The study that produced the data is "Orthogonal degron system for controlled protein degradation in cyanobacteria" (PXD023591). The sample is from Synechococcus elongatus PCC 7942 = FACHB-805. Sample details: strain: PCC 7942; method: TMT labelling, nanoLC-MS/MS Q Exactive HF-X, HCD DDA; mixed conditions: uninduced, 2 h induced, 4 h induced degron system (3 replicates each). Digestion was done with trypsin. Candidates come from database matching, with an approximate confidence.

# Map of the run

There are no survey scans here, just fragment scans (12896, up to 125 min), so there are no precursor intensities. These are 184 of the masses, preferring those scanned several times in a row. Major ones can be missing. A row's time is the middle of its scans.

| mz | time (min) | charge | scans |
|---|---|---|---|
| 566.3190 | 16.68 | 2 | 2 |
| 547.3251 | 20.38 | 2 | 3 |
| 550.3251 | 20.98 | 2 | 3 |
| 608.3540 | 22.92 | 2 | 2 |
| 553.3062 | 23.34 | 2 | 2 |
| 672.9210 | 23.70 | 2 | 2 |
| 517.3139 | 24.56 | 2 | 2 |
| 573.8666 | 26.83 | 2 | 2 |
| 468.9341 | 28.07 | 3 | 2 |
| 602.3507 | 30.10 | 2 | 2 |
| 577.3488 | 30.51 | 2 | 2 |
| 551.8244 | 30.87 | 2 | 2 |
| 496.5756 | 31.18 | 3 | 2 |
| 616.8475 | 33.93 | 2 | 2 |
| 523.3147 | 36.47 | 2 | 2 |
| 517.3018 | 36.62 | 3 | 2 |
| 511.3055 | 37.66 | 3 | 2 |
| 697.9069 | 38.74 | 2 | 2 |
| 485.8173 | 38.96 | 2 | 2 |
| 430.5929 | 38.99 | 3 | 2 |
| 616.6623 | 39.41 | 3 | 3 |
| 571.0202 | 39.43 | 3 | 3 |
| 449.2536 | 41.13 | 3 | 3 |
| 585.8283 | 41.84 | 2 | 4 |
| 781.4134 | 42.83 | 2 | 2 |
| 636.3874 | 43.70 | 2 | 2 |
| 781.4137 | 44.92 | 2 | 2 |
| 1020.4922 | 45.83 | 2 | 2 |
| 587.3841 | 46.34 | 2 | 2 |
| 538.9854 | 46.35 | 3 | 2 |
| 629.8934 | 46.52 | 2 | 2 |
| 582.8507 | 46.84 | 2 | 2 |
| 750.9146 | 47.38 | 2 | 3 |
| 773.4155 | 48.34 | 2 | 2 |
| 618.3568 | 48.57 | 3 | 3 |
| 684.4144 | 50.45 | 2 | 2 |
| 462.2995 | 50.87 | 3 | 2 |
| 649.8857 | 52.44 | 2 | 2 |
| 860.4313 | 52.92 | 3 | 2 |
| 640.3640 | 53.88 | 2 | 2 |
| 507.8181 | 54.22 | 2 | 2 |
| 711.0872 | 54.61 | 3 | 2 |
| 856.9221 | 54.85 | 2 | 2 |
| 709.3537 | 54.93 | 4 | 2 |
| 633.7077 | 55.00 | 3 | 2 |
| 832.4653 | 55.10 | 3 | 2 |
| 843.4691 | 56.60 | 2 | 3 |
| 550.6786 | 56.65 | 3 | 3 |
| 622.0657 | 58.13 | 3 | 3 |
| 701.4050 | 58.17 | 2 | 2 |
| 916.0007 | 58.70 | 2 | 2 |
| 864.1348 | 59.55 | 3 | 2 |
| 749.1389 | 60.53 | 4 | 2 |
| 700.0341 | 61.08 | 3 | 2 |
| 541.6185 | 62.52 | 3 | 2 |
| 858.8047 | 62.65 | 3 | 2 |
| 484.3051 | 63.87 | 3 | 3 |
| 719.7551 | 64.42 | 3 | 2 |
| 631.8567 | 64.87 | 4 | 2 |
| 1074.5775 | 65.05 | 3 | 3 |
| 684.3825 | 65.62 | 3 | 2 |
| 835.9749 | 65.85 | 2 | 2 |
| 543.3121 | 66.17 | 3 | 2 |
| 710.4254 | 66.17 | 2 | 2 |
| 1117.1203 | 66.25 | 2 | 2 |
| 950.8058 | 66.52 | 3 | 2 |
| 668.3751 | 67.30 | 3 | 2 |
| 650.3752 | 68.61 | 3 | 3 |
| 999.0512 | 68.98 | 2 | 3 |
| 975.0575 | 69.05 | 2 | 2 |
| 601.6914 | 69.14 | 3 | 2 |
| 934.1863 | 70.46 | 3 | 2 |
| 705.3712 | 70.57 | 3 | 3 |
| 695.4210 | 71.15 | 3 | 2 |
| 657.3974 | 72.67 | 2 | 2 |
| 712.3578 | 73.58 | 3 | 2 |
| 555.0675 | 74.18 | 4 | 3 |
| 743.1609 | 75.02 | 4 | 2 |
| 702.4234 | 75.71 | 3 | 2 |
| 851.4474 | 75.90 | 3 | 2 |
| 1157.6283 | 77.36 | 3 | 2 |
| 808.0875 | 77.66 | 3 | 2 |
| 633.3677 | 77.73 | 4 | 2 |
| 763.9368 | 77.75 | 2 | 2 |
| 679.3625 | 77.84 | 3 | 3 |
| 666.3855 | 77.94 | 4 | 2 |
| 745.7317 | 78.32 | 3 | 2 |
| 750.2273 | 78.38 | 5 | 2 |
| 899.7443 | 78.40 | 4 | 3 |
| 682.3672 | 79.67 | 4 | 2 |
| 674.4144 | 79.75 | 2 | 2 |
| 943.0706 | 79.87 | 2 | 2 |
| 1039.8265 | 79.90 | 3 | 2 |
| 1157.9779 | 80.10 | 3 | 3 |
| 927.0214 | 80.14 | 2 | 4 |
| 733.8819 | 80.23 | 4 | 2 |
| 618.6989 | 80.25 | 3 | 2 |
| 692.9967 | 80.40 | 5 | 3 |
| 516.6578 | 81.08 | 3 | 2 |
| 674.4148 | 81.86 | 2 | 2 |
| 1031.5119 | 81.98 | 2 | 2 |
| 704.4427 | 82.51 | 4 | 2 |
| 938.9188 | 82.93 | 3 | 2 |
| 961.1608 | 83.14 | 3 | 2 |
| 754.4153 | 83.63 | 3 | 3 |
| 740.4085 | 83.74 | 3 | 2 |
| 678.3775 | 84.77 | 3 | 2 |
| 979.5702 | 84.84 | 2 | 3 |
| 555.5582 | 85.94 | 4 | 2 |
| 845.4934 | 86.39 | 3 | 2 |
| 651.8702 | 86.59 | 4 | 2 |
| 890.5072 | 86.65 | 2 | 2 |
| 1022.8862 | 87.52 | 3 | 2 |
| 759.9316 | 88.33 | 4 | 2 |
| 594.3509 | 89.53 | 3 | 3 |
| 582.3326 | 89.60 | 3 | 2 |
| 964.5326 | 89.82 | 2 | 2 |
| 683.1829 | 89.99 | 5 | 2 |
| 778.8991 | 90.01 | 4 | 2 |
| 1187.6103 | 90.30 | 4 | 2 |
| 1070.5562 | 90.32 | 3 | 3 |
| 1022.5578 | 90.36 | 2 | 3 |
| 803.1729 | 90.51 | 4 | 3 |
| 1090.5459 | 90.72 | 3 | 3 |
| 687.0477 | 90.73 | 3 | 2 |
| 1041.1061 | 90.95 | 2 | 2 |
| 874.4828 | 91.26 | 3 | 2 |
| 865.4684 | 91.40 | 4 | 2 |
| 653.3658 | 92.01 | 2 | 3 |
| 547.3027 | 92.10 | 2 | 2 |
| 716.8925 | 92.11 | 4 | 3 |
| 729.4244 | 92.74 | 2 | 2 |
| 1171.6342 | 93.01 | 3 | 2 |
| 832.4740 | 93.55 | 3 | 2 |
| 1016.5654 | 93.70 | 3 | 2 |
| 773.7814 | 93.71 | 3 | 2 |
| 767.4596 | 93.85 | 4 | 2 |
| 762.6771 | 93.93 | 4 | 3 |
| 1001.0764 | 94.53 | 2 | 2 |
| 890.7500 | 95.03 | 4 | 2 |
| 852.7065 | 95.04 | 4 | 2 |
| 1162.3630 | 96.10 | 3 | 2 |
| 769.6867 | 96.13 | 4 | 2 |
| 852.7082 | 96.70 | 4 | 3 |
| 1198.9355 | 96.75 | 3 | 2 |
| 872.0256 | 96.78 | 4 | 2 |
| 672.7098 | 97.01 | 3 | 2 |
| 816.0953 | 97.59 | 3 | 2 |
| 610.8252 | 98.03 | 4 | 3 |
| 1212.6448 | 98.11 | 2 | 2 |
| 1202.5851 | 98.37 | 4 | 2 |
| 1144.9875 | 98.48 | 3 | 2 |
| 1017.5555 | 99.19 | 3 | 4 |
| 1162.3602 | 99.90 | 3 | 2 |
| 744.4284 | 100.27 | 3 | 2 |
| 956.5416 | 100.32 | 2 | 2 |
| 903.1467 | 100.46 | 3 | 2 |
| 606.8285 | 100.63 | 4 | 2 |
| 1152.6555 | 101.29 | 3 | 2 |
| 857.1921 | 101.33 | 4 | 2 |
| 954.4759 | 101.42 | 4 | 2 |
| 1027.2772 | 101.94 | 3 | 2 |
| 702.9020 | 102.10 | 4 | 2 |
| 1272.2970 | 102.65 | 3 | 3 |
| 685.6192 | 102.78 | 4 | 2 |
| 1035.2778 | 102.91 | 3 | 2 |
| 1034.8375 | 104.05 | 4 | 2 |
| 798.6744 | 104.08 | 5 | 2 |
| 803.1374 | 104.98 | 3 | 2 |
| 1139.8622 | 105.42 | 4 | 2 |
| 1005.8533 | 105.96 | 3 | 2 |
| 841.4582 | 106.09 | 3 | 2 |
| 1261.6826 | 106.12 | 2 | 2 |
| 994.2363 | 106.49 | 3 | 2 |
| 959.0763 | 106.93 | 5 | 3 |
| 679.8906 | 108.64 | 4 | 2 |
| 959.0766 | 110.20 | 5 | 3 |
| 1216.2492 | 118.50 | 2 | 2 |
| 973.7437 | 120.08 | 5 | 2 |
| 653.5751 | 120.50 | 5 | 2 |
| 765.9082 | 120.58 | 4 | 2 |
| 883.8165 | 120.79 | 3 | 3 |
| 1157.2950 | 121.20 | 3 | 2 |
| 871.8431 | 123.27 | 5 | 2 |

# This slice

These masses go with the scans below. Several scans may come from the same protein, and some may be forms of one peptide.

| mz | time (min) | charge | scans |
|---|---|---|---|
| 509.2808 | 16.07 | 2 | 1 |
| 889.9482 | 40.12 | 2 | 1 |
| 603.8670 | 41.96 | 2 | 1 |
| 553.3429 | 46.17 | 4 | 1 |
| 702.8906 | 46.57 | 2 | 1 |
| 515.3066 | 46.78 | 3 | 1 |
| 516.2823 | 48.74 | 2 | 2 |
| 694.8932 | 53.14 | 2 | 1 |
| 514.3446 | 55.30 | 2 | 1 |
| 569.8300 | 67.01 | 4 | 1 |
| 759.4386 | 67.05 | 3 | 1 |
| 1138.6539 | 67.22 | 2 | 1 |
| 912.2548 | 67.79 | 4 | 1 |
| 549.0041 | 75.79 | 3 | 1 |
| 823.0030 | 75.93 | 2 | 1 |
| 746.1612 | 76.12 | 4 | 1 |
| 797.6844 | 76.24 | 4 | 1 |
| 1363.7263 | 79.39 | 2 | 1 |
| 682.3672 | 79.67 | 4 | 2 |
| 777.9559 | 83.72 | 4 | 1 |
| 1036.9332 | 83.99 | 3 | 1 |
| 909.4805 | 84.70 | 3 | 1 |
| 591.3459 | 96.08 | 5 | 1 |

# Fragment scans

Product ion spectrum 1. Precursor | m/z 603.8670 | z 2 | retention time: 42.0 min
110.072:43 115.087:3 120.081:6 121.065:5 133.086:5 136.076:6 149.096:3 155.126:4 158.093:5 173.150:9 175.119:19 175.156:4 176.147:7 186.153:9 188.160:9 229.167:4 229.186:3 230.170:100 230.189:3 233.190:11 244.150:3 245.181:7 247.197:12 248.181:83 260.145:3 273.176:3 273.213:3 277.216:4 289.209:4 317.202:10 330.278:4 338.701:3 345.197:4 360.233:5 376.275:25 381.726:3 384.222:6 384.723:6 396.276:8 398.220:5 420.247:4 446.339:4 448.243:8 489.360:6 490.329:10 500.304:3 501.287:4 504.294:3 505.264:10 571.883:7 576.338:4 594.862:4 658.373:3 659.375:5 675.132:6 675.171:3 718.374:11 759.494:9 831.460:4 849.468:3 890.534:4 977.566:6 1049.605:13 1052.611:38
Best match: [TMT6plex]-SMGVNLK[TMT6plex], 99%
Source protein: ATPase (Synpcc7942_0260, Q31RM7)
Identified fragments:
m/z 230.170: intact tag
m/z 376.275: y1
m/z 718.374: b5
m/z 317.202: b1
m/z 505.264: b3
m/z 759.494: y5
m/z 448.243: b2
m/z 489.360: y2
m/z 420.247: a2
m/z 890.534: y6
m/z 289.209: a1
m/z 594.862: parent-H2O(2+)
m/z 831.460: b6

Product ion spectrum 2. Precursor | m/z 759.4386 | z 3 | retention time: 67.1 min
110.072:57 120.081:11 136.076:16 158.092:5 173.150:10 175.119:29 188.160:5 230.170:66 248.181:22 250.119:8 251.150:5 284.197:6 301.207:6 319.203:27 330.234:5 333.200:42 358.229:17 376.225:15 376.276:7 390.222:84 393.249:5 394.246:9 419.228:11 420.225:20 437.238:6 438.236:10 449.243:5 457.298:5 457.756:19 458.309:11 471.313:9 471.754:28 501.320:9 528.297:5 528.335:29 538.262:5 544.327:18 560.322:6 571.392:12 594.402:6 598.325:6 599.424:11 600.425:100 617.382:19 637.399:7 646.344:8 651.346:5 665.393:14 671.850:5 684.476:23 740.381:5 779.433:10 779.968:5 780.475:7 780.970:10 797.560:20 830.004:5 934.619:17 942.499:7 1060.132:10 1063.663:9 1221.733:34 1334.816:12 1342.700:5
Best match: [TMT6plex]-QLGHNYIGTEHLLLGLIR, 99%
Source protein: ATPase (Synpcc7942_0260, Q31RM7)
Identified fragments:
m/z 390.222: b5(2+)
m/z 230.170: intact tag
m/z 110.072: immonium H
m/z 333.200: b4(2+)
m/z 1221.733: y11
m/z 528.335: b3
m/z 175.119: y1
m/z 471.754: b6(2+)
m/z 684.476: y6
m/z 797.560: y7
m/z 934.619: y8
m/z 358.229: b1
m/z 136.076: immonium Y
m/z 665.393: b4
m/z 1334.816: y12
m/z 571.392: y5
m/z 458.309: y4
m/z 779.433: b5
m/z 471.313: b2
m/z 1063.663: y9
m/z 637.399: a4
m/z 942.499: b6
m/z 284.197: internal LLG
m/z 598.325: b9-H2O(2+)
m/z 740.381: b11(2+)
m/z 251.150: internal HL
m/z 158.092: y1-NH3
m/z 330.234: a1
m/z 671.850: b10(2+)
m/z 528.297: b7(2+)
m/z 1342.700: b10

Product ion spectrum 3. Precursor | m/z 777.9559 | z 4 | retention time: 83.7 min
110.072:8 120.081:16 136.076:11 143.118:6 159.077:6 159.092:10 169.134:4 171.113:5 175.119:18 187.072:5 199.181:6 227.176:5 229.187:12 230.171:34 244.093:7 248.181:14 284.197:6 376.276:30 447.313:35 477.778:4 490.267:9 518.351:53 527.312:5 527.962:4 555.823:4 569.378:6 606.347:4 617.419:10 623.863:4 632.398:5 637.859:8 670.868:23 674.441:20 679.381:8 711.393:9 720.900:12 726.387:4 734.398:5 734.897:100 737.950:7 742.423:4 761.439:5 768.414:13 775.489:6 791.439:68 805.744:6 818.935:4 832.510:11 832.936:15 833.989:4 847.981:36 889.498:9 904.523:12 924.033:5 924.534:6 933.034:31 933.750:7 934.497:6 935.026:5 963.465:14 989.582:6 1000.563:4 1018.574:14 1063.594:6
Best match: [TMT6plex]-RLGHNFVGTEQILLGLIGEGTGVAAK[TMT6plex], 99%
Source protein: ATPase (Synpcc7942_0260, Q31RM7)
Identified fragments:
m/z 734.897: b11(2+)
m/z 791.439: b12(2+)
m/z 518.351: y3
m/z 847.981: b13(2+)
m/z 447.313: y2
m/z 230.171: intact tag
m/z 933.034: b15(2+)
m/z 376.276: y1
m/z 670.868: b10(2+)
m/z 674.441: y5
m/z 120.081: immonium F
m/z 1018.574: y9
m/z 904.523: b14(2+)
m/z 832.510: y7
m/z 617.419: y4
m/z 490.267: b11(3+)
m/z 110.072: immonium H
m/z 244.093: internal GEG
m/z 924.534: b15-H2O(2+) 13C
m/z 284.197: internal LLG
m/z 143.118: internal LG-CO
m/z 199.181: internal IL-CO
m/z 989.582: b16(2+)
m/z 775.489: y6
m/z 159.077: internal GT
m/z 171.113: internal LG
m/z 527.312: b7(2+)
m/z 187.072: internal GE
m/z 227.176: internal IL
m/z 924.033: b15-H2O(2+)
m/z 477.778: b6(2+)
m/z 726.387: b11-NH3(2+)
m/z 606.347: b9(2+)
m/z 1000.563: y9-H2O
m/z 555.823: b8(2+)
m/z 527.962: b12(3+)

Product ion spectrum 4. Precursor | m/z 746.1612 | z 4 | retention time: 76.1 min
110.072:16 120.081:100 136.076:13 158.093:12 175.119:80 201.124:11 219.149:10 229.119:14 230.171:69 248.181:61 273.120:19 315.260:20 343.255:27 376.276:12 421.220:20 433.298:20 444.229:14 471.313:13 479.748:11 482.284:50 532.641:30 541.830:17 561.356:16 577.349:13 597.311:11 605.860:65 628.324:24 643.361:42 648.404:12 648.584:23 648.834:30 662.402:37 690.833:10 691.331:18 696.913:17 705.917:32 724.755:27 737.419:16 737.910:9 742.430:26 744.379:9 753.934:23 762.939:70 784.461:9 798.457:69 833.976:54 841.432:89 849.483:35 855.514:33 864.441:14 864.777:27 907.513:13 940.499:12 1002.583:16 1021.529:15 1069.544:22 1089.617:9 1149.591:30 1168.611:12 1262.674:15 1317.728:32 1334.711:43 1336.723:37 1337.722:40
Best match: [TMT6plex]-VRQLVEQAGISNAAFVEVPFDHLGR, 99%
Source protein: Allophycocyanin, beta subunit (apcF, O50209)
Identified fragments:
m/z 120.081: immonium F
m/z 841.432: y7
m/z 175.119: y1
m/z 762.939: b12(2+)
m/z 798.457: b13(2+)
m/z 230.171: intact tag
m/z 605.860: b9(2+)
m/z 833.976: b14(2+)
m/z 482.284: y4
m/z 662.402: b10(2+)
m/z 705.917: b11(2+)
m/z 753.934: b12-H2O(2+)
m/z 1069.544: y9
m/z 421.220: y7(2+)
m/z 273.120: internal SNA
m/z 696.913: b11-H2O(2+)
m/z 541.830: b7(2+)
m/z 110.072: immonium H
m/z 229.119: internal VE
m/z 577.349: b8(2+)
m/z 907.513: b15(2+)
m/z 1168.611: y10
m/z 940.499: y8
m/z 158.093: y1-NH3
m/z 201.124: internal IS
m/z 597.311: y5
m/z 744.379: y6
Probably co-isolated: [TMT6plex]-LQGDVLFSLDR/2 at m/z 746.42, with b2 471.313, b4 643.361, b5 742.430, y7 849.483, b6 855.514, b7 1002.583, y9 1021.529, b8 1089.617, y10 1149.591, b10 1317.728

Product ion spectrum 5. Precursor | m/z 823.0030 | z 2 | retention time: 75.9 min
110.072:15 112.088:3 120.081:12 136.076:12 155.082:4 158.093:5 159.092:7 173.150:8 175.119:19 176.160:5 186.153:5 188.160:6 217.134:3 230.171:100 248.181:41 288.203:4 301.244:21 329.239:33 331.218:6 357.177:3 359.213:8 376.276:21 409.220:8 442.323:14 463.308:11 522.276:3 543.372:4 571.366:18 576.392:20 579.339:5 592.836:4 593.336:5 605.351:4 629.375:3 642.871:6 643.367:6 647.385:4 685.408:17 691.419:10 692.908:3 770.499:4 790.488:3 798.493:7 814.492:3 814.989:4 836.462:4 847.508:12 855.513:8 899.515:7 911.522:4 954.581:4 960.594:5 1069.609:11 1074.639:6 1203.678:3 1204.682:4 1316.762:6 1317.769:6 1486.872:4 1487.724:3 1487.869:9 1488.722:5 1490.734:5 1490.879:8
Best match: [TMT6plex]-VLENLGVDLSK[TMT6plex], 99%
Source protein: ATPase (Synpcc7942_0260, Q31RM7)
Identified fragments:
m/z 230.171: intact tag
m/z 329.239: b1
m/z 301.244: a1
m/z 376.276: y1
m/z 576.392: y3
m/z 571.366: b3
m/z 685.408: b4
m/z 442.323: b2
m/z 847.508: y6
m/z 463.308: y2
m/z 1069.609: b8
m/z 691.419: y4
m/z 855.513: b6
m/z 798.493: b5
m/z 1317.769: y10 13C
m/z 1074.639: y8
m/z 1316.762: y10
m/z 960.594: y7
m/z 593.336: y9-H2O(2+)
m/z 770.499: a5
m/z 954.581: b7
m/z 814.989: parent-NH3(2+) 13C
m/z 543.372: a3
m/z 1204.682: y9 13C
m/z 1203.678: y9
m/z 790.488: y5
m/z 357.177: internal LEN
m/z 814.492: parent-NH3(2+)

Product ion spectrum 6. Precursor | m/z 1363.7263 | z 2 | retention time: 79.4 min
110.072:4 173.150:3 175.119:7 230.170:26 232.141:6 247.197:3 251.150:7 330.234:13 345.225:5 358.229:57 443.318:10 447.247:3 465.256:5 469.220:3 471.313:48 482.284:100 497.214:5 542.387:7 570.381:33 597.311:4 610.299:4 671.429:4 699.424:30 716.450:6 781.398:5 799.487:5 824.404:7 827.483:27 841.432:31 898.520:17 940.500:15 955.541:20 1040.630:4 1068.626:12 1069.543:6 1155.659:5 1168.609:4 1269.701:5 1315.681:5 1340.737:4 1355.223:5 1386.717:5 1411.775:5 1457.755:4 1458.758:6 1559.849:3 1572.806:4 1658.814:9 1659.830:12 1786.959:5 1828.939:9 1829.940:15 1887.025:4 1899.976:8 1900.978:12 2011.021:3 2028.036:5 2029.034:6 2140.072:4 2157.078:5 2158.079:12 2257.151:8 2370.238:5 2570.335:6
Relative to scan 4, this peptide measures about 255.18 Da lighter. The peaks in common include that scan's y1, y4, y5, y7, y8, y9 and y10.
Best match: [TMT6plex]-QLVEQAGISNAAFVEVPFDHLGR, 99%
Source protein: Allophycocyanin, beta subunit (apcF, O50209)
Identified fragments:
m/z 482.284: y4
m/z 358.229: b1
m/z 471.313: b2
m/z 570.381: b3
m/z 841.432: y7
m/z 699.424: b4
m/z 827.483: b5
m/z 230.170: intact tag
m/z 955.541: b7
m/z 898.520: b6
m/z 1829.940: y17 13C
m/z 940.500: y8
m/z 330.234: a1
m/z 1900.978: y18 13C
m/z 2158.079: y20 13C
m/z 1068.626: b8
m/z 443.318: a2
m/z 1828.939: y17
m/z 1899.976: y18
m/z 251.150: internal HL
m/z 175.119: y1
m/z 542.387: a3
m/z 824.404: y7-NH3
m/z 2029.034: y19 13C
m/z 1458.758: y13 13C
m/z 232.141: y2
m/z 1069.543: y9
m/z 345.225: y3
m/z 1155.659: b9
m/z 1386.717: y12
m/z 799.487: a5
m/z 1315.681: y11
m/z 465.256: y4-NH3
m/z 1355.223: parent-NH3(2+)
m/z 2157.078: y20
m/z 497.214: internal PFDH
m/z 1411.775: b12
m/z 1786.959: b15
m/z 1269.701: b10
m/z 2028.036: y19
m/z 597.311: y5
m/z 1340.737: b11
m/z 671.429: a4
m/z 1168.609: y10
m/z 610.299: internal PFDHL
m/z 1457.755: y13
m/z 110.072: immonium H
m/z 1040.630: a8
m/z 2011.021: y19-NH3

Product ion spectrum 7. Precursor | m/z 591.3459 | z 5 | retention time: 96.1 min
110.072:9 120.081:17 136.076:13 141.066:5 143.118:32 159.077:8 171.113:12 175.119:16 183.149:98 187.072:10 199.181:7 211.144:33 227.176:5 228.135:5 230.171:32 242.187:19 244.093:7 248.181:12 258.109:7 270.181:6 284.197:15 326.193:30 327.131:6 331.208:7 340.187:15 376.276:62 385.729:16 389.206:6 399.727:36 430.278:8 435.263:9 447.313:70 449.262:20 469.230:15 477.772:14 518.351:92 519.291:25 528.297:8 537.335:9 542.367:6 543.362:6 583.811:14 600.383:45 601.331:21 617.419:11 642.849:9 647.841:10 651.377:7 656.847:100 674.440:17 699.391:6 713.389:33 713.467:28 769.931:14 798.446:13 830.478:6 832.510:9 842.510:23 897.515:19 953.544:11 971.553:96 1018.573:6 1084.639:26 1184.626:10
Compared with scan 3, this peptide measures about 156.10 Da lighter. The peaks in common include scan 3's y1, y2, y3, y4, y5, y7 and y9. Shifted by that mass, divided by the ion's charge: that scan's b6(2+) to 399.727 (b5(2+) here), b7(2+) to 449.262 (b6(2+) here), b8(2+) to 477.772 (b7(2+) here), b9(2+) to 528.297 (b8(2+) here), b11(2+) to 656.847 (b10(2+) here).
Best match: [TMT6plex]-LGHNFVGTEQILLGLIGEGTGVAAK[TMT6plex], 99%
Source protein: ATPase (Synpcc7942_0260, Q31RM7)
Identified fragments:
m/z 656.847: b10(2+)
m/z 518.351: y3
m/z 447.313: y2
m/z 376.276: y1
m/z 399.727: b5(2+)
m/z 713.389: b11(2+)
m/z 230.171: intact tag
m/z 143.118: internal LG-CO
m/z 326.193: b4(2+)
m/z 519.291: b8-H2O(2+)
m/z 449.262: b6(2+)
m/z 897.515: b6
m/z 120.081: immonium F
m/z 674.440: y5
m/z 284.197: internal LLG
m/z 769.931: b12(2+)
m/z 477.772: b7(2+)
m/z 583.811: b9-H2O(2+)
m/z 798.446: b5
m/z 171.113: internal LG
m/z 617.419: y4
m/z 187.072: internal GE
m/z 647.841: b10-H2O(2+)
m/z 1184.626: b9
m/z 110.072: immonium H
m/z 832.510: y7
m/z 537.335: b3
m/z 159.077: internal GT
m/z 528.297: b8(2+)
m/z 244.093: internal GEG
m/z 258.109: internal EQ
m/z 199.181: internal IL-CO
m/z 651.377: b4
m/z 1018.573: y9
m/z 228.135: internal GVA
m/z 141.066: internal GT-H2O
m/z 227.176: internal IL

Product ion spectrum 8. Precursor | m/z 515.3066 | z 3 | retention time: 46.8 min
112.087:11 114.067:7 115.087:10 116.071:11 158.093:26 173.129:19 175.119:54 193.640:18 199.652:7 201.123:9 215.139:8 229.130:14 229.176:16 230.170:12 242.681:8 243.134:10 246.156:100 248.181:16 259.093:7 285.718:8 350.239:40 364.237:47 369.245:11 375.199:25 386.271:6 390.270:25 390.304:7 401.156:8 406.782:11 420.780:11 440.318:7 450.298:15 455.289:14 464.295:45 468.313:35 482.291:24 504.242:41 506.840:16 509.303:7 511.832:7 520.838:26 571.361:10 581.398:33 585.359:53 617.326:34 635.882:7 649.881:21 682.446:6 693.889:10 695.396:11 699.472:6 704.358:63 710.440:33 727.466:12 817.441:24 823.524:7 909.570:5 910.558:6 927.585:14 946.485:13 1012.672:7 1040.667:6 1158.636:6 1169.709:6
Best match: [TMT6plex]-RVLELSLEEAR, 99%
Source protein: ATPase (Synpcc7942_0260, Q31RM7)
Identified fragments:
m/z 246.156: y2
m/z 704.358: y6
m/z 175.119: y1
m/z 585.359: b8(2+)
m/z 364.237: b4(2+)
m/z 464.295: b6(2+)
m/z 504.242: y4
m/z 468.313: b2-NH3
m/z 617.326: y5
m/z 710.440: b4-NH3
m/z 581.398: b3-NH3
m/z 520.838: b7(2+)
m/z 158.093: y1-NH3
m/z 375.199: y3
m/z 817.441: y7
m/z 649.881: b9(2+)
m/z 173.129: internal LS-CO
m/z 193.640: b1(2+)
m/z 927.585: b6
m/z 229.130: y2-NH3
m/z 455.289: b6-H2O(2+)
m/z 946.485: y8
m/z 727.466: b4
m/z 230.170: intact tag
m/z 112.087: immonium R-NH3
m/z 420.780: b5(2+)
m/z 243.134: internal LE
m/z 201.123: internal LS
m/z 215.139: internal LE-CO
m/z 511.832: b7-H2O(2+)
m/z 259.093: internal EE
m/z 823.524: b5-NH3
m/z 1012.672: a7
m/z 509.303: parent-H2O(3+)
m/z 1040.667: b7
m/z 910.558: b6-NH3
m/z 699.472: a4
m/z 1158.636: y10
m/z 386.271: b1
m/z 1169.709: b8
m/z 909.570: b6-H2O

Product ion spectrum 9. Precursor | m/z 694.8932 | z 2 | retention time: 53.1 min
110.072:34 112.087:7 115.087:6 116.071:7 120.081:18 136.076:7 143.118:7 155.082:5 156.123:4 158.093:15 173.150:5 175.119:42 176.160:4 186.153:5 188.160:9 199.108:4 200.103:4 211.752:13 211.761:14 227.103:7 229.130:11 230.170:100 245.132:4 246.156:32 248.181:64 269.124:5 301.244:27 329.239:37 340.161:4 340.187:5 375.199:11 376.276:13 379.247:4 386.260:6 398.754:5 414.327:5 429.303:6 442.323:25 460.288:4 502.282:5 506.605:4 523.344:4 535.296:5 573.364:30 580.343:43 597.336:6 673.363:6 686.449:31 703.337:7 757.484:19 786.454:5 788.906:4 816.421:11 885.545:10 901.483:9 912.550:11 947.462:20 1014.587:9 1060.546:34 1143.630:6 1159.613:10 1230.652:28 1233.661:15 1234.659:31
Best match: [TMT6plex]-VIMLAQEEAR, 99%
Source protein: ATPase (Synpcc7942_0260, Q31RM7)
Identified fragments:
m/z 230.170: intact tag
m/z 175.119: y1
m/z 329.239: b1
m/z 1060.546: y9
m/z 246.156: y2
m/z 686.449: b4
m/z 573.364: b3
m/z 301.244: a1
m/z 442.323: b2
m/z 947.462: y8
m/z 757.484: b5
m/z 158.093: y1-NH3
m/z 229.130: y2-NH3
m/z 375.199: y3
m/z 816.421: y7
m/z 885.545: b6
m/z 1014.587: b7
m/z 703.337: y6
m/z 112.087: immonium R-NH3
m/z 1143.630: b8
m/z 414.327: a2
m/z 245.132: internal IM
m/z 200.103: internal AQ

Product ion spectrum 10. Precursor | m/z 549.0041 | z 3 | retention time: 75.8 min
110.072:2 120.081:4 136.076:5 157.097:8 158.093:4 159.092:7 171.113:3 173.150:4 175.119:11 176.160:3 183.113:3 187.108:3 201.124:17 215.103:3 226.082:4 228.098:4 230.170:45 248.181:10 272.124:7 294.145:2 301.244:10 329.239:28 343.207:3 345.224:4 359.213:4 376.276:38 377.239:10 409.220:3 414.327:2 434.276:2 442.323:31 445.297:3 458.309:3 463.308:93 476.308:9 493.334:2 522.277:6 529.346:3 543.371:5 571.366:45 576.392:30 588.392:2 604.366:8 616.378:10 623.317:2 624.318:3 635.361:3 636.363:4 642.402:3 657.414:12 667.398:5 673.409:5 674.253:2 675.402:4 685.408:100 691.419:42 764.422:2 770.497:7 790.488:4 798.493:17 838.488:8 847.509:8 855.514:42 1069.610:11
The same neutral mass as scan 5, at another charge and at about the same time. Recurring here: scan 5's b6, b8, y1, y2, y3, y4, y5 and y6.
Best match: [TMT6plex]-VLENLGVDLSK[TMT6plex], 99%
Source protein: ATPase (Synpcc7942_0260, Q31RM7)
Identified fragments:
m/z 685.408: b4
m/z 463.308: y2
m/z 571.366: b3
m/z 230.170: intact tag
m/z 691.419: y4
m/z 855.514: b6
m/z 376.276: y1
m/z 442.323: b2
m/z 576.392: y3
m/z 329.239: b1
m/z 798.493: b5
m/z 201.124: internal LS
m/z 657.414: a4
m/z 1069.610: b8
m/z 301.244: a1
m/z 157.097: internal GV
m/z 847.509: y6
m/z 838.488: b6-NH3
m/z 770.497: a5
m/z 272.124: internal GVD
m/z 543.371: a3
m/z 673.409: y4-H2O
m/z 667.398: b4-H2O
m/z 790.488: y5
m/z 183.113: internal LS-H2O
m/z 215.103: internal VD
m/z 171.113: internal LG
m/z 187.108: internal VD-CO
m/z 445.297: y2-H2O
m/z 414.327: a2

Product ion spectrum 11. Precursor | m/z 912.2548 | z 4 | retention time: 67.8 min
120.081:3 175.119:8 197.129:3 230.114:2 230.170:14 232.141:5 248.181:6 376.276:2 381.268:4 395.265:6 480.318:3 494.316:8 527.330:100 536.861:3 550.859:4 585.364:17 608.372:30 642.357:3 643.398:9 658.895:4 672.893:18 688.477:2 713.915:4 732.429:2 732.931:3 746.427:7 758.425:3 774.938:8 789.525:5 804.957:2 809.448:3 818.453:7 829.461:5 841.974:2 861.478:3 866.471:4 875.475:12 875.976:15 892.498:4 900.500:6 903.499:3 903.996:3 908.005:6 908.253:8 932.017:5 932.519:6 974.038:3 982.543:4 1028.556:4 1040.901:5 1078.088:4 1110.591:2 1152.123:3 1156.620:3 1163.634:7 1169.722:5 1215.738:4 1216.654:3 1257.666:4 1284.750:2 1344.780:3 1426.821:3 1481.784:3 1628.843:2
Best match: [TMT6plex]-TK[TMT6plex]TPTLDEFGSNLTQQAADGK[TMT6plex]LDPVVGR, 99%
Source protein: ATPase (Synpcc7942_0260, Q31RM7)
Identified fragments:
m/z 527.330: y5
m/z 608.372: b7(2+)
m/z 672.893: b8(2+)
m/z 585.364: y9(2+)
m/z 875.976: b12(2+) 13C
m/z 230.170: intact tag
m/z 875.475: b12(2+)
m/z 643.398: internal DGK[TMT6plex]L
m/z 908.253: parent-NH3(4+) 13C
m/z 494.316: b5(2+)
m/z 774.938: b10(2+)
m/z 175.119: y1
m/z 746.427: b9(2+)
m/z 818.453: b11(2+)
m/z 932.519: b13(2+) 13C
m/z 908.005: parent-NH3(4+)
m/z 395.265: b3(2+)
m/z 232.141: y2
m/z 789.525: b3
m/z 932.017: b13(2+)
m/z 1169.722: y9
m/z 550.859: b6(2+)
m/z 892.498: y15(2+)
m/z 1078.088: y19(2+)
m/z 1215.738: b7
m/z 866.471: b12-H2O(2+)
m/z 982.543: b14(2+)
m/z 713.915: y12(2+)
m/z 120.081: immonium F
m/z 197.129: internal PV
m/z 809.448: b11-H2O(2+)
m/z 1344.780: b8
m/z 642.357: y6
m/z 1426.821: y12
m/z 1110.591: b16(2+)
m/z 688.477: b2
m/z 230.114: internal TQ
m/z 841.974: y14(2+)
m/z 1284.750: y10

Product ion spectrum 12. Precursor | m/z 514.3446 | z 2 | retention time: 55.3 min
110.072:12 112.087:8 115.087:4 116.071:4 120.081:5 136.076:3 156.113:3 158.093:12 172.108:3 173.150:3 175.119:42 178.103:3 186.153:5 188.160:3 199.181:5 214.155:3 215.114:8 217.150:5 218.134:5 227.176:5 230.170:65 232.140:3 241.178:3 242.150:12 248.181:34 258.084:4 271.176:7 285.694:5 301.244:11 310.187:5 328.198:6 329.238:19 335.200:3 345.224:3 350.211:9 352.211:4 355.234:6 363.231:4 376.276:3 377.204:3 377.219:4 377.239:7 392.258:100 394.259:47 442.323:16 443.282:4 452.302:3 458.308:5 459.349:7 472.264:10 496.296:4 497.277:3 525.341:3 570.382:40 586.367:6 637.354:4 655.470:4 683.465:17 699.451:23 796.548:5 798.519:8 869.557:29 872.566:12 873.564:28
Best match: [TMT6plex]-VIQILGR, 99%
Source protein: ATPase (Synpcc7942_0260, Q31RM7)
Identified fragments:
m/z 230.170: intact tag
m/z 175.119: y1
m/z 570.382: b3
m/z 699.451: y6
m/z 329.238: b1
m/z 683.465: b4
m/z 442.323: b2
m/z 158.093: y1-NH3
m/z 301.244: a1
m/z 215.114: y2-NH3
m/z 112.087: immonium R-NH3
m/z 355.234: internal IQI
m/z 328.198: y3-NH3
m/z 586.367: y5
m/z 458.308: y4
m/z 796.548: b5
m/z 655.470: a4
m/z 232.140: y2
m/z 345.224: y3

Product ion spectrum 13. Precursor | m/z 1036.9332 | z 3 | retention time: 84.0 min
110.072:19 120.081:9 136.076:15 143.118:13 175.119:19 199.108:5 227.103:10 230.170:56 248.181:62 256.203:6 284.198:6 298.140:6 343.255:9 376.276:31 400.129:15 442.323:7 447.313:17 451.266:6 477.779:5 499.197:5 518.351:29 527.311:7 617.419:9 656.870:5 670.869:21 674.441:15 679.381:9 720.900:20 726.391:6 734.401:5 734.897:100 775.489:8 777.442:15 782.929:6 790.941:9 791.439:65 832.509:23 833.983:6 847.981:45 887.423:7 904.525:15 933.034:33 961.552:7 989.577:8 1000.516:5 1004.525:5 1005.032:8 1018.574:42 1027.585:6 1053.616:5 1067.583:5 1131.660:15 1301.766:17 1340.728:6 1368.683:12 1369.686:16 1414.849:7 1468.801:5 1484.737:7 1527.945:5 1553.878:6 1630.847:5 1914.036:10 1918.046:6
The same neutral mass as scan 3, in a different charge state and at about the same time. Recurring here: scan 3's y1, y2, y3, y4, y5, y6, y7 and y9.
Best match: [TMT6plex]-RLGHNFVGTEQILLGLIGEGTGVAAK[TMT6plex], 99%
Source protein: ATPase (Synpcc7942_0260, Q31RM7)
Identified fragments:
m/z 734.897: b11(2+)
m/z 791.439: b12(2+)
m/z 230.170: intact tag
m/z 847.981: b13(2+)
m/z 1018.574: y9
m/z 933.034: b15(2+)
m/z 376.276: y1
m/z 518.351: y3
m/z 832.509: y7
m/z 670.869: b10(2+)
m/z 110.072: immonium H
m/z 447.313: y2
m/z 1301.766: y12
m/z 1131.660: y10
m/z 674.441: y5
m/z 904.525: b14(2+)
m/z 617.419: y4
m/z 120.081: immonium F
m/z 989.577: b16(2+)
m/z 775.489: y6
m/z 1414.849: y13
m/z 527.311: b7(2+)
m/z 961.552: y8
m/z 782.929: b12-NH3(2+)
m/z 1340.728: b10
m/z 726.391: b11-NH3(2+)
m/z 284.198: internal LLG
m/z 477.779: b6(2+)
m/z 1527.945: y14
m/z 1053.616: b7

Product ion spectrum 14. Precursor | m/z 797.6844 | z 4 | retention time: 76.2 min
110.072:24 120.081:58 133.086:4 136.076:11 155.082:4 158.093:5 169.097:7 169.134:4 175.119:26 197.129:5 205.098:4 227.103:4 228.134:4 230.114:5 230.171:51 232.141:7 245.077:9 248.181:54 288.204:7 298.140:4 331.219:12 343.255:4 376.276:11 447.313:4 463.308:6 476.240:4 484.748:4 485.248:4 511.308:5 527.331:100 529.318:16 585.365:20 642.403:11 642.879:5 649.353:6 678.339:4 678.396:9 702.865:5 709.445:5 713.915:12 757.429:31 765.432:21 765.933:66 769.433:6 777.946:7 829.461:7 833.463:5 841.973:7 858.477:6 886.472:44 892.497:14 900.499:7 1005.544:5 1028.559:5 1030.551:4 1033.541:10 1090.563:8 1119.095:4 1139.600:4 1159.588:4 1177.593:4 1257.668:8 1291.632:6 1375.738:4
Relative to scan 11, the neutral mass is about 458.28 Da lighter. The peaks in common include scan 11's y1, y2, y5, y9(2+), y12(2+), y14(2+) and y15(2+).
Best match: [TMT6plex]-TPTLDEFGSNLTQQAADGK[TMT6plex]LDPVVGR, 99%
Source protein: ATPase (Synpcc7942_0260, Q31RM7)
Identified fragments:
m/z 527.331: y5
m/z 120.081: immonium F
m/z 230.171: intact tag
m/z 886.472: b6
m/z 757.429: b5
m/z 175.119: y1
m/z 585.365: y9(2+)
m/z 529.318: b3
m/z 892.497: y15(2+)
m/z 331.219: b1
m/z 713.915: y12(2+)
m/z 642.403: b4
m/z 1033.541: b7
m/z 245.077: internal DE
m/z 678.396: y11(2+)
m/z 1090.563: b8
m/z 841.973: y14(2+)
m/z 777.946: y13(2+)
m/z 232.141: y2
m/z 769.433: y13-NH3(2+)
m/z 1291.632: b10
m/z 858.477: a6
m/z 642.879: y10(2+)
m/z 158.093: y1-NH3
m/z 833.463: y14-NH3(2+)
m/z 197.129: internal PV
m/z 230.114: internal TQ
m/z 1005.544: a7
m/z 511.308: b3-H2O
m/z 1159.588: b9-H2O
m/z 228.134: internal NL
m/z 1177.593: b9
m/z 169.134: internal PV-CO
m/z 205.098: internal FG

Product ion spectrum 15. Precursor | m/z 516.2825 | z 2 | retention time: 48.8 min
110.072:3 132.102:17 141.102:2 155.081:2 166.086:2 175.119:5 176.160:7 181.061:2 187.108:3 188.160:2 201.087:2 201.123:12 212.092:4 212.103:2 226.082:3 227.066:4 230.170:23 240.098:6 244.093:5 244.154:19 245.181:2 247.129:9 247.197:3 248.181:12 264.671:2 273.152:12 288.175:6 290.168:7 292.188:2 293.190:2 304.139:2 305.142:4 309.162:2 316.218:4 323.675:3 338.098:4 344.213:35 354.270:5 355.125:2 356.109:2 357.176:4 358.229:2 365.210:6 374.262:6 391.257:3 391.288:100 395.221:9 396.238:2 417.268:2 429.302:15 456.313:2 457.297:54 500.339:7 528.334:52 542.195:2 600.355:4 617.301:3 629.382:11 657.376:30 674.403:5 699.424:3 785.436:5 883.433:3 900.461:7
Best match: [TMT6plex]-NLAEQDI, 99%
Source protein: Allophycocyanin, beta subunit (apcF, O50209)
Identified fragments:
m/z 457.297: b2
m/z 528.334: b3
m/z 344.213: b1
m/z 657.376: b4
m/z 230.170: intact tag
m/z 132.102: y1
m/z 429.302: a2
m/z 629.382: a4
m/z 247.129: y2
m/z 500.339: a3
m/z 900.461: b6
m/z 244.093: internal QD
m/z 785.436: b5
m/z 316.218: a1
m/z 357.176: y3-H2O
m/z 883.433: b6-NH3
m/z 201.087: internal AE

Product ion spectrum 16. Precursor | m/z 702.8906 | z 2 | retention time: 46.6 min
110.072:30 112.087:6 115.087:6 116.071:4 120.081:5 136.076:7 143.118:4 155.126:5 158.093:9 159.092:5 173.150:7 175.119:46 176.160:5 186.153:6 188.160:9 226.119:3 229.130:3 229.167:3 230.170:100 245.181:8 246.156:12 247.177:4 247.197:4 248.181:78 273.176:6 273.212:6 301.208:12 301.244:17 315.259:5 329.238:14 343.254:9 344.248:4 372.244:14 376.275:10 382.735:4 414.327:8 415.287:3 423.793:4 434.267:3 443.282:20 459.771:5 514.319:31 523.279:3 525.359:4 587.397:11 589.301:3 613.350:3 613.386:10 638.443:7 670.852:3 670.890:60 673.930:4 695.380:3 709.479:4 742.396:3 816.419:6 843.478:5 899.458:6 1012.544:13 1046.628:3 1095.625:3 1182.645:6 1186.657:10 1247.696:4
Relative to scan 9, this peptide measures about 15.99 Da heavier. Shared peaks include that scan's b1, y1, y2 and y7.
Best match: [TMT6plex]-VIM[Oxidation]LAQEEAR, 90%
Source protein: ATPase (Synpcc7942_0260, Q31RM7)
Identified fragments:
m/z 230.170: intact tag
m/z 670.890: parent-CH4SO(2+)
m/z 175.119: y1
m/z 301.244: a1
m/z 329.238: b1
m/z 1012.544: y9-CH4SO
m/z 246.156: y2
m/z 158.093: y1-NH3
m/z 414.327: a2
m/z 638.443: b4-CH4SO
m/z 899.458: y8-CH4SO
m/z 112.087: immonium R-NH3
m/z 816.419: y7
m/z 525.359: b3-CH4SO
m/z 709.479: b5-CH4SO
m/z 1095.625: b8-CH4SO
m/z 229.130: y2-NH3

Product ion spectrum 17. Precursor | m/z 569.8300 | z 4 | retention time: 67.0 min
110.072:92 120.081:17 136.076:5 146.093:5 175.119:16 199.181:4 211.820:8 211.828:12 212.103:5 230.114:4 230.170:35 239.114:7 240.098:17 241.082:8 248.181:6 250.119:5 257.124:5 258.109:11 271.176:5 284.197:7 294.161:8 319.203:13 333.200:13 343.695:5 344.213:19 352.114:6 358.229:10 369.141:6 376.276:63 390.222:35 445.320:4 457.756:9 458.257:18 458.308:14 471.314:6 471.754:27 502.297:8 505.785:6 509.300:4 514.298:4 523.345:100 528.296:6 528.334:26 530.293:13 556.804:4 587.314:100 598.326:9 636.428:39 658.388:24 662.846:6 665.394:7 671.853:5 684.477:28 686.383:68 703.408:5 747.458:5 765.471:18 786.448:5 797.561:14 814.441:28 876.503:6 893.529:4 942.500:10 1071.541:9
Same neutral mass as scan 2, in a different charge state and at about the same time. The peaks in common include scan 2's b6, b6(2+), b7(2+), b10(2+), y1, y4, y6 and y7.
Best match: [TMT6plex]-QLGHNYIGTEHLLLGLIR, 99%
Source protein: ATPase (Synpcc7942_0260, Q31RM7)
Identified fragments:
m/z 110.072: immonium H
m/z 390.222: b5(2+)
m/z 230.170: intact tag
m/z 684.477: y6
m/z 471.754: b6(2+)
m/z 528.334: b3
m/z 175.119: y1
m/z 458.308: y4
m/z 797.561: y7
m/z 333.200: b4(2+)
m/z 942.500: b6
m/z 358.229: b1
m/z 598.326: b9-H2O(2+)
m/z 284.197: internal LLG
m/z 665.394: b4
m/z 471.314: b2
m/z 528.296: b7(2+)
m/z 662.846: b10-H2O(2+)
m/z 136.076: immonium Y
m/z 271.176: y2-NH3
m/z 671.853: b10(2+)
m/z 556.804: b8(2+)

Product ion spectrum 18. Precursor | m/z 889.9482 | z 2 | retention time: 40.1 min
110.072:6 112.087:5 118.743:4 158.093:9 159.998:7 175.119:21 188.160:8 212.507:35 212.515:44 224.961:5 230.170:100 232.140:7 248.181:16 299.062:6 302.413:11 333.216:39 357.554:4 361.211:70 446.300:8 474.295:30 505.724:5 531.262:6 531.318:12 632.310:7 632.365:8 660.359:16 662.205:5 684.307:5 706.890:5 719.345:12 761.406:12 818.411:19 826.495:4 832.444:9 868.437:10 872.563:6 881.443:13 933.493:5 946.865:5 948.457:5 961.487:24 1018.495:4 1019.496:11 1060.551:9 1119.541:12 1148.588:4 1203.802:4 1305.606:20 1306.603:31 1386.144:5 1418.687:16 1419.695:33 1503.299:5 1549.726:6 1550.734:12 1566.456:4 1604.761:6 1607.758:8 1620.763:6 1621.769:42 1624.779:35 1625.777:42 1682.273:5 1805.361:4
Best match: [TMT6plex]-MLGETAEVSTGGGQGR, 99%
Source protein: ATPase (Synpcc7942_0260, Q31RM7)
Identified fragments:
m/z 230.170: intact tag
m/z 361.211: b1
m/z 333.216: a1
m/z 1419.695: b13
m/z 1306.603: y14 13C
m/z 474.295: b2
m/z 961.487: b7
m/z 175.119: y1
m/z 1305.606: y14
m/z 818.411: y9
m/z 1418.687: y15
m/z 660.359: b4
m/z 881.443: parent-NH3(2+)
m/z 1119.541: y12
m/z 761.406: b5
m/z 719.345: y8
m/z 531.318: b3
m/z 832.444: b6
m/z 1060.551: b8
m/z 158.093: y1-NH3
m/z 632.365: a4
m/z 446.300: a2
m/z 232.140: y2
m/z 632.310: y7
m/z 531.262: y6
m/z 112.087: immonium R-NH3
m/z 933.493: a7
m/z 1018.495: y11

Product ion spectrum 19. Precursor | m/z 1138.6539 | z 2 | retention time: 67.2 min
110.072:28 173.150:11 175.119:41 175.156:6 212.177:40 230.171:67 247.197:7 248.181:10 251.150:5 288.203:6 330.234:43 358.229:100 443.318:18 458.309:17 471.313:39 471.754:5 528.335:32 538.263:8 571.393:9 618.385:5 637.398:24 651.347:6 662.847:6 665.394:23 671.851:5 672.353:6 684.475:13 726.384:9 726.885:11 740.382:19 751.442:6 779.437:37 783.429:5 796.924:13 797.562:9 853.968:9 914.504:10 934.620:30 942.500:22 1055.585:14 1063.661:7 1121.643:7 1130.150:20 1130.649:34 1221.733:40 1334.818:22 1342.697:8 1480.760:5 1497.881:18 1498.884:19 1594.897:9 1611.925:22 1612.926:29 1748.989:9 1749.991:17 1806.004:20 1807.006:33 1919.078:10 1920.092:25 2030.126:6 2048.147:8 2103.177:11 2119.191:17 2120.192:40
Same neutral mass as scan 2, at another charge and at about the same time. Shared peaks include that scan's y4, y5, y6, y7, y8, y9, y11 and y12.
Best match: [TMT6plex]-QLGHNYIGTEHLLLGLIR, 99%
Source protein: ATPase (Synpcc7942_0260, Q31RM7)
Identified fragments:
m/z 358.229: b1
m/z 230.171: intact tag
m/z 330.234: a1
m/z 175.119: y1
m/z 1221.733: y11
m/z 471.313: b2
m/z 779.437: b5
m/z 1130.649: parent-NH3(2+) 13C
m/z 1807.006: y16 13C
m/z 528.335: b3
m/z 934.620: y8
m/z 1612.926: y14 13C
m/z 110.072: immonium H
m/z 637.398: a4
m/z 665.394: b4
m/z 942.500: b6
m/z 1334.818: y12
m/z 1611.925: y14
m/z 1806.004: y16
m/z 1130.150: parent-NH3(2+)
m/z 1498.884: y13 13C
m/z 740.382: b11(2+)
m/z 1497.881: y13
m/z 443.318: a2
m/z 1749.991: y15 13C
m/z 458.309: y4
m/z 1055.585: b7
m/z 684.475: y6
m/z 796.924: b12(2+)
m/z 914.504: a6
m/z 1919.078: y17
m/z 1748.989: y15
m/z 797.562: y7
m/z 1594.897: y14-NH3
m/z 571.393: y5
m/z 1342.697: b10
m/z 1063.661: y9
m/z 751.442: a5
m/z 288.203: y2
m/z 662.847: b10-H2O(2+)
m/z 672.353: b10(2+) 13C
m/z 671.851: b10(2+)
m/z 251.150: internal HL

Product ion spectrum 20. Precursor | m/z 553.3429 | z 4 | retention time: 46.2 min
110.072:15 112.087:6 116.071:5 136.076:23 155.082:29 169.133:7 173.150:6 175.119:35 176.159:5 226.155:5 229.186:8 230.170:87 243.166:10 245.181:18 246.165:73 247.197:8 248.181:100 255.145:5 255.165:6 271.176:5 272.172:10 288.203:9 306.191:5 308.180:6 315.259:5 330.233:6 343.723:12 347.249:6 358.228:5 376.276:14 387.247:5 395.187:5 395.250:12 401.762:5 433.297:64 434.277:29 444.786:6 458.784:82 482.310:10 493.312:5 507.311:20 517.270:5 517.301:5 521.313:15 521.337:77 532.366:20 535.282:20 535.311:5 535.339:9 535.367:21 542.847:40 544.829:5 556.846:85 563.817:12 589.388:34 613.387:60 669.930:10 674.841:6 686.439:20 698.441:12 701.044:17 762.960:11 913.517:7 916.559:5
Best match: [TMT6plex]-TK[TMT6plex]NNPVLIGEPGVGK[TMT6plex], 99%
Source protein: ATPase (Synpcc7942_0260, Q31RM7)
Identified fragments:
m/z 230.170: intact tag
m/z 556.846: b6(2+)
m/z 458.784: b4(2+)
m/z 433.297: y2
m/z 613.387: b7(2+)
m/z 589.388: y4
m/z 507.311: b5(2+)
m/z 686.439: y5
m/z 532.366: y3
m/z 376.276: y1
m/z 698.441: b9(2+)
m/z 343.723: y5(2+)
m/z 762.960: b10(2+)
m/z 669.930: b8(2+)
m/z 401.762: b3(2+)
m/z 916.559: b4

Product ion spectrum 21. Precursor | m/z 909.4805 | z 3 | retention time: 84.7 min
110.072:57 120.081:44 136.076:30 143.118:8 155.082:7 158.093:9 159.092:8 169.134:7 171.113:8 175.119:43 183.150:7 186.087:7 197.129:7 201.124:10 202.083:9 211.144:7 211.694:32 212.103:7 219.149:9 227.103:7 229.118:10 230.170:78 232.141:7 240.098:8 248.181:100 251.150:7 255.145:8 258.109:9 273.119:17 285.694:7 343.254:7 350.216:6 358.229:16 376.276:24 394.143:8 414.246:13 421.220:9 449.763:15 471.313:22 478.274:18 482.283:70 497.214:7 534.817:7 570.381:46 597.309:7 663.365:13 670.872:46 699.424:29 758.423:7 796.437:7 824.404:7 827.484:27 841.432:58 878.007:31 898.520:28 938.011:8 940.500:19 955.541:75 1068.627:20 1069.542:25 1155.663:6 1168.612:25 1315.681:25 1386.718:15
The same neutral mass as scan 6, at another charge, but 5 min later. Recurring here: that scan's y4, y5, y7, y8, y9, y10, y11 and y12.
Best match: [TMT6plex]-QLVEQAGISNAAFVEVPFDHLGR, 90%
Source protein: Allophycocyanin, beta subunit (apcF, O50209)
Identified fragments:
m/z 230.170: intact tag
m/z 955.541: b7
m/z 482.283: y4
m/z 841.432: y7
m/z 110.072: immonium H
m/z 570.381: b3
m/z 120.081: immonium F
m/z 175.119: y1
m/z 699.424: b4
m/z 898.520: b6
m/z 827.484: b5
m/z 1315.681: y11
m/z 1069.542: y9
m/z 1168.612: y10
m/z 471.313: b2
m/z 1068.627: b8
m/z 940.500: y8
m/z 273.119: internal SNA
m/z 358.229: b1
m/z 1386.718: y12
m/z 201.124: internal IS
m/z 229.118: internal VE
m/z 421.220: y7(2+)
m/z 202.083: internal SN
m/z 258.109: internal EQ
m/z 158.093: y1-NH3
m/z 143.118: internal GI-CO
m/z 171.113: internal GI
m/z 240.098: internal EQ-H2O
m/z 197.129: internal VP
m/z 232.141: y2
m/z 497.214: internal PFDH
m/z 597.309: y5
m/z 186.087: internal NA
m/z 251.150: internal HL
m/z 824.404: y7-NH3
m/z 169.134: internal VP-CO
m/z 1155.663: b9

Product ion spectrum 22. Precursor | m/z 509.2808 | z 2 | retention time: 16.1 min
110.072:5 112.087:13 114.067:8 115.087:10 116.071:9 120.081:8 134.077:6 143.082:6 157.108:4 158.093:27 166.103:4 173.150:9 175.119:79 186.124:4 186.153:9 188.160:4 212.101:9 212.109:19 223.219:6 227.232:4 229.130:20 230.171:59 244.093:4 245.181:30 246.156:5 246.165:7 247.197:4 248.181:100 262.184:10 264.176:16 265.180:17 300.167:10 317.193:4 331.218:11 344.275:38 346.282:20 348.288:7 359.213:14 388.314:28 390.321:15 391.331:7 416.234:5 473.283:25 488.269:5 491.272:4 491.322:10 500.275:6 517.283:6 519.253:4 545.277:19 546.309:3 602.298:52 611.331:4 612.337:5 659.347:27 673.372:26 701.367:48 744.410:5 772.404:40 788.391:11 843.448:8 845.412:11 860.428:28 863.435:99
Best match: [TMT6plex]-EGEGVAAR, 99%
Source protein: ATPase (Synpcc7942_0260, Q31RM7)
Identified fragments:
m/z 175.119: y1
m/z 230.171: intact tag
m/z 602.298: b4
m/z 701.367: b5
m/z 772.404: b6
m/z 158.093: y1-NH3
m/z 659.347: y7
m/z 673.372: a5
m/z 473.283: y5
m/z 229.130: y2-NH3
m/z 545.277: b3
m/z 359.213: b1
m/z 112.087: immonium R-NH3
m/z 331.218: a1
m/z 300.167: y3-NH3
m/z 843.448: b7
m/z 500.275: parent-H2O(2+)
m/z 517.283: a3
m/z 416.234: b2
m/z 744.410: a6
m/z 246.156: y2
m/z 244.093: internal GEG
m/z 317.193: y3
m/z 157.108: y1-H2O

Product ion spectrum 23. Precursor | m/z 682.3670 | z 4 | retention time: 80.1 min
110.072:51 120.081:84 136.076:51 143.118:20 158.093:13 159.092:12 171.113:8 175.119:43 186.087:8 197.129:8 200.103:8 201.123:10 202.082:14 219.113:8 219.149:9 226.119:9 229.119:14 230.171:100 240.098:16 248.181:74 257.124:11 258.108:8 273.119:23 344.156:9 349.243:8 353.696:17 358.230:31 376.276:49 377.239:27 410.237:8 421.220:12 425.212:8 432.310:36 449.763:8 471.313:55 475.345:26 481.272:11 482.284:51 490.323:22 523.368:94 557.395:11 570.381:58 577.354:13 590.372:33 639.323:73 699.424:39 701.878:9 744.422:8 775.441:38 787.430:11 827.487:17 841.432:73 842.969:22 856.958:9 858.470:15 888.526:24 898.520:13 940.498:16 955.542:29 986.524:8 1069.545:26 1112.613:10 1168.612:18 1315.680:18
The same neutral mass as scan 6, in a different charge state. Shared peaks include that scan's b7, y1, y4, y7, y8, y9, y10 and y11.
Best match: [TMT6plex]-QLVEQAGISNAAFVEVPFDHLGR, 99%
Source protein: Allophycocyanin, beta subunit (apcF, O50209)
Identified fragments:
m/z 230.171: intact tag
m/z 120.081: immonium F
m/z 841.432: y7
m/z 570.381: b3
m/z 471.313: b2
m/z 110.072: immonium H
m/z 482.284: y4
m/z 175.119: y1
m/z 699.424: b4
m/z 358.230: b1
m/z 955.542: b7
m/z 1069.545: y9
m/z 273.119: internal SNA
m/z 1168.612: y10
m/z 1315.680: y11
m/z 827.487: b5
m/z 940.498: y8
m/z 158.093: y1-NH3
m/z 898.520: b6
m/z 421.220: y7(2+)
m/z 257.124: internal QAG
m/z 344.156: internal SNAA

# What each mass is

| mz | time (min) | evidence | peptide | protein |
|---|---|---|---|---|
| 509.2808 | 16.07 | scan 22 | [TMT6plex]-EGEGVAAR | ATPase (Q31RM7) |
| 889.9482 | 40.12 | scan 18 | [TMT6plex]-MLGETAEVSTGGGQGR | ATPase (Q31RM7) |
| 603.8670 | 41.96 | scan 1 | [TMT6plex]-SMGVNLK[TMT6plex] | ATPase (Q31RM7) |
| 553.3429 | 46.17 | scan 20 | [TMT6plex]-TK[TMT6plex]NNPVLIGEPGVGK[TMT6plex] | ATPase (Q31RM7) |
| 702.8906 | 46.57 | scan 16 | [TMT6plex]-VIM[Oxidation]LAQEEAR | ATPase (Q31RM7) |
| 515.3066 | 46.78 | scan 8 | [TMT6plex]-RVLELSLEEAR | ATPase (Q31RM7) |
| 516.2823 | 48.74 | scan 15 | [TMT6plex]-NLAEQDI | apcF |
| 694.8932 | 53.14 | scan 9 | [TMT6plex]-VIMLAQEEAR | ATPase (Q31RM7) |
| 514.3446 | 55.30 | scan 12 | [TMT6plex]-VIQILGR | ATPase (Q31RM7) |
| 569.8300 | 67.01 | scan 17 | [TMT6plex]-QLGHNYIGTEHLLLGLIR | ATPase (Q31RM7) |
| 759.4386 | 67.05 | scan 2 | [TMT6plex]-QLGHNYIGTEHLLLGLIR | ATPase (Q31RM7) |
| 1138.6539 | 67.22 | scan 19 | [TMT6plex]-QLGHNYIGTEHLLLGLIR | ATPase (Q31RM7) |
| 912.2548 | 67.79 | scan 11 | [TMT6plex]-TK[TMT6plex]TPTLDEFGSNLTQQAADGK[TMT6plex]LDPVVGR | ATPase (Q31RM7) |
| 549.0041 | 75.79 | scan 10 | [TMT6plex]-VLENLGVDLSK[TMT6plex] | ATPase (Q31RM7) |
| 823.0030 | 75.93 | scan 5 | [TMT6plex]-VLENLGVDLSK[TMT6plex] | ATPase (Q31RM7) |
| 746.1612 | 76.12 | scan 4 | [TMT6plex]-VRQLVEQAGISNAAFVEVPFDHLGR | apcF |
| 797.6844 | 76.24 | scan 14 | [TMT6plex]-TPTLDEFGSNLTQQAADGK[TMT6plex]LDPVVGR | ATPase (Q31RM7) |
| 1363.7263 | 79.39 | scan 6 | [TMT6plex]-QLVEQAGISNAAFVEVPFDHLGR | apcF |
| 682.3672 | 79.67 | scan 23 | [TMT6plex]-QLVEQAGISNAAFVEVPFDHLGR | apcF |
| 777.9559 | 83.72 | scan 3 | [TMT6plex]-RLGHNFVGTEQILLGLIGEGTGVAAK[TMT6plex] | ATPase (Q31RM7) |
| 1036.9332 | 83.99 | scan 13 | [TMT6plex]-RLGHNFVGTEQILLGLIGEGTGVAAK[TMT6plex] | ATPase (Q31RM7) |
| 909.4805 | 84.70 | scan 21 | [TMT6plex]-QLVEQAGISNAAFVEVPFDHLGR | apcF |
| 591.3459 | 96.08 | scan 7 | [TMT6plex]-LGHNFVGTEQILLGLIGEGTGVAAK[TMT6plex] | ATPase (Q31RM7) |

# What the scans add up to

- Scans 1, 2, 3, 5, 7, 8, 9, 10, 11, 12, 13, 14, 16, 17, 18, 19, 20 and 22: 13 peptides of ATPase (Synpcc7942_0260, Q31RM7). These scans cover residues 12-47, 51-57, 86-133, 141-184, 191-197 and 199-213 of its 824 residues.
- Scans 4, 6, 15, 21 and 23: 3 peptides of Allophycocyanin, beta subunit (apcF, O50209). These scans cover residues 138-169 of its 169 residues.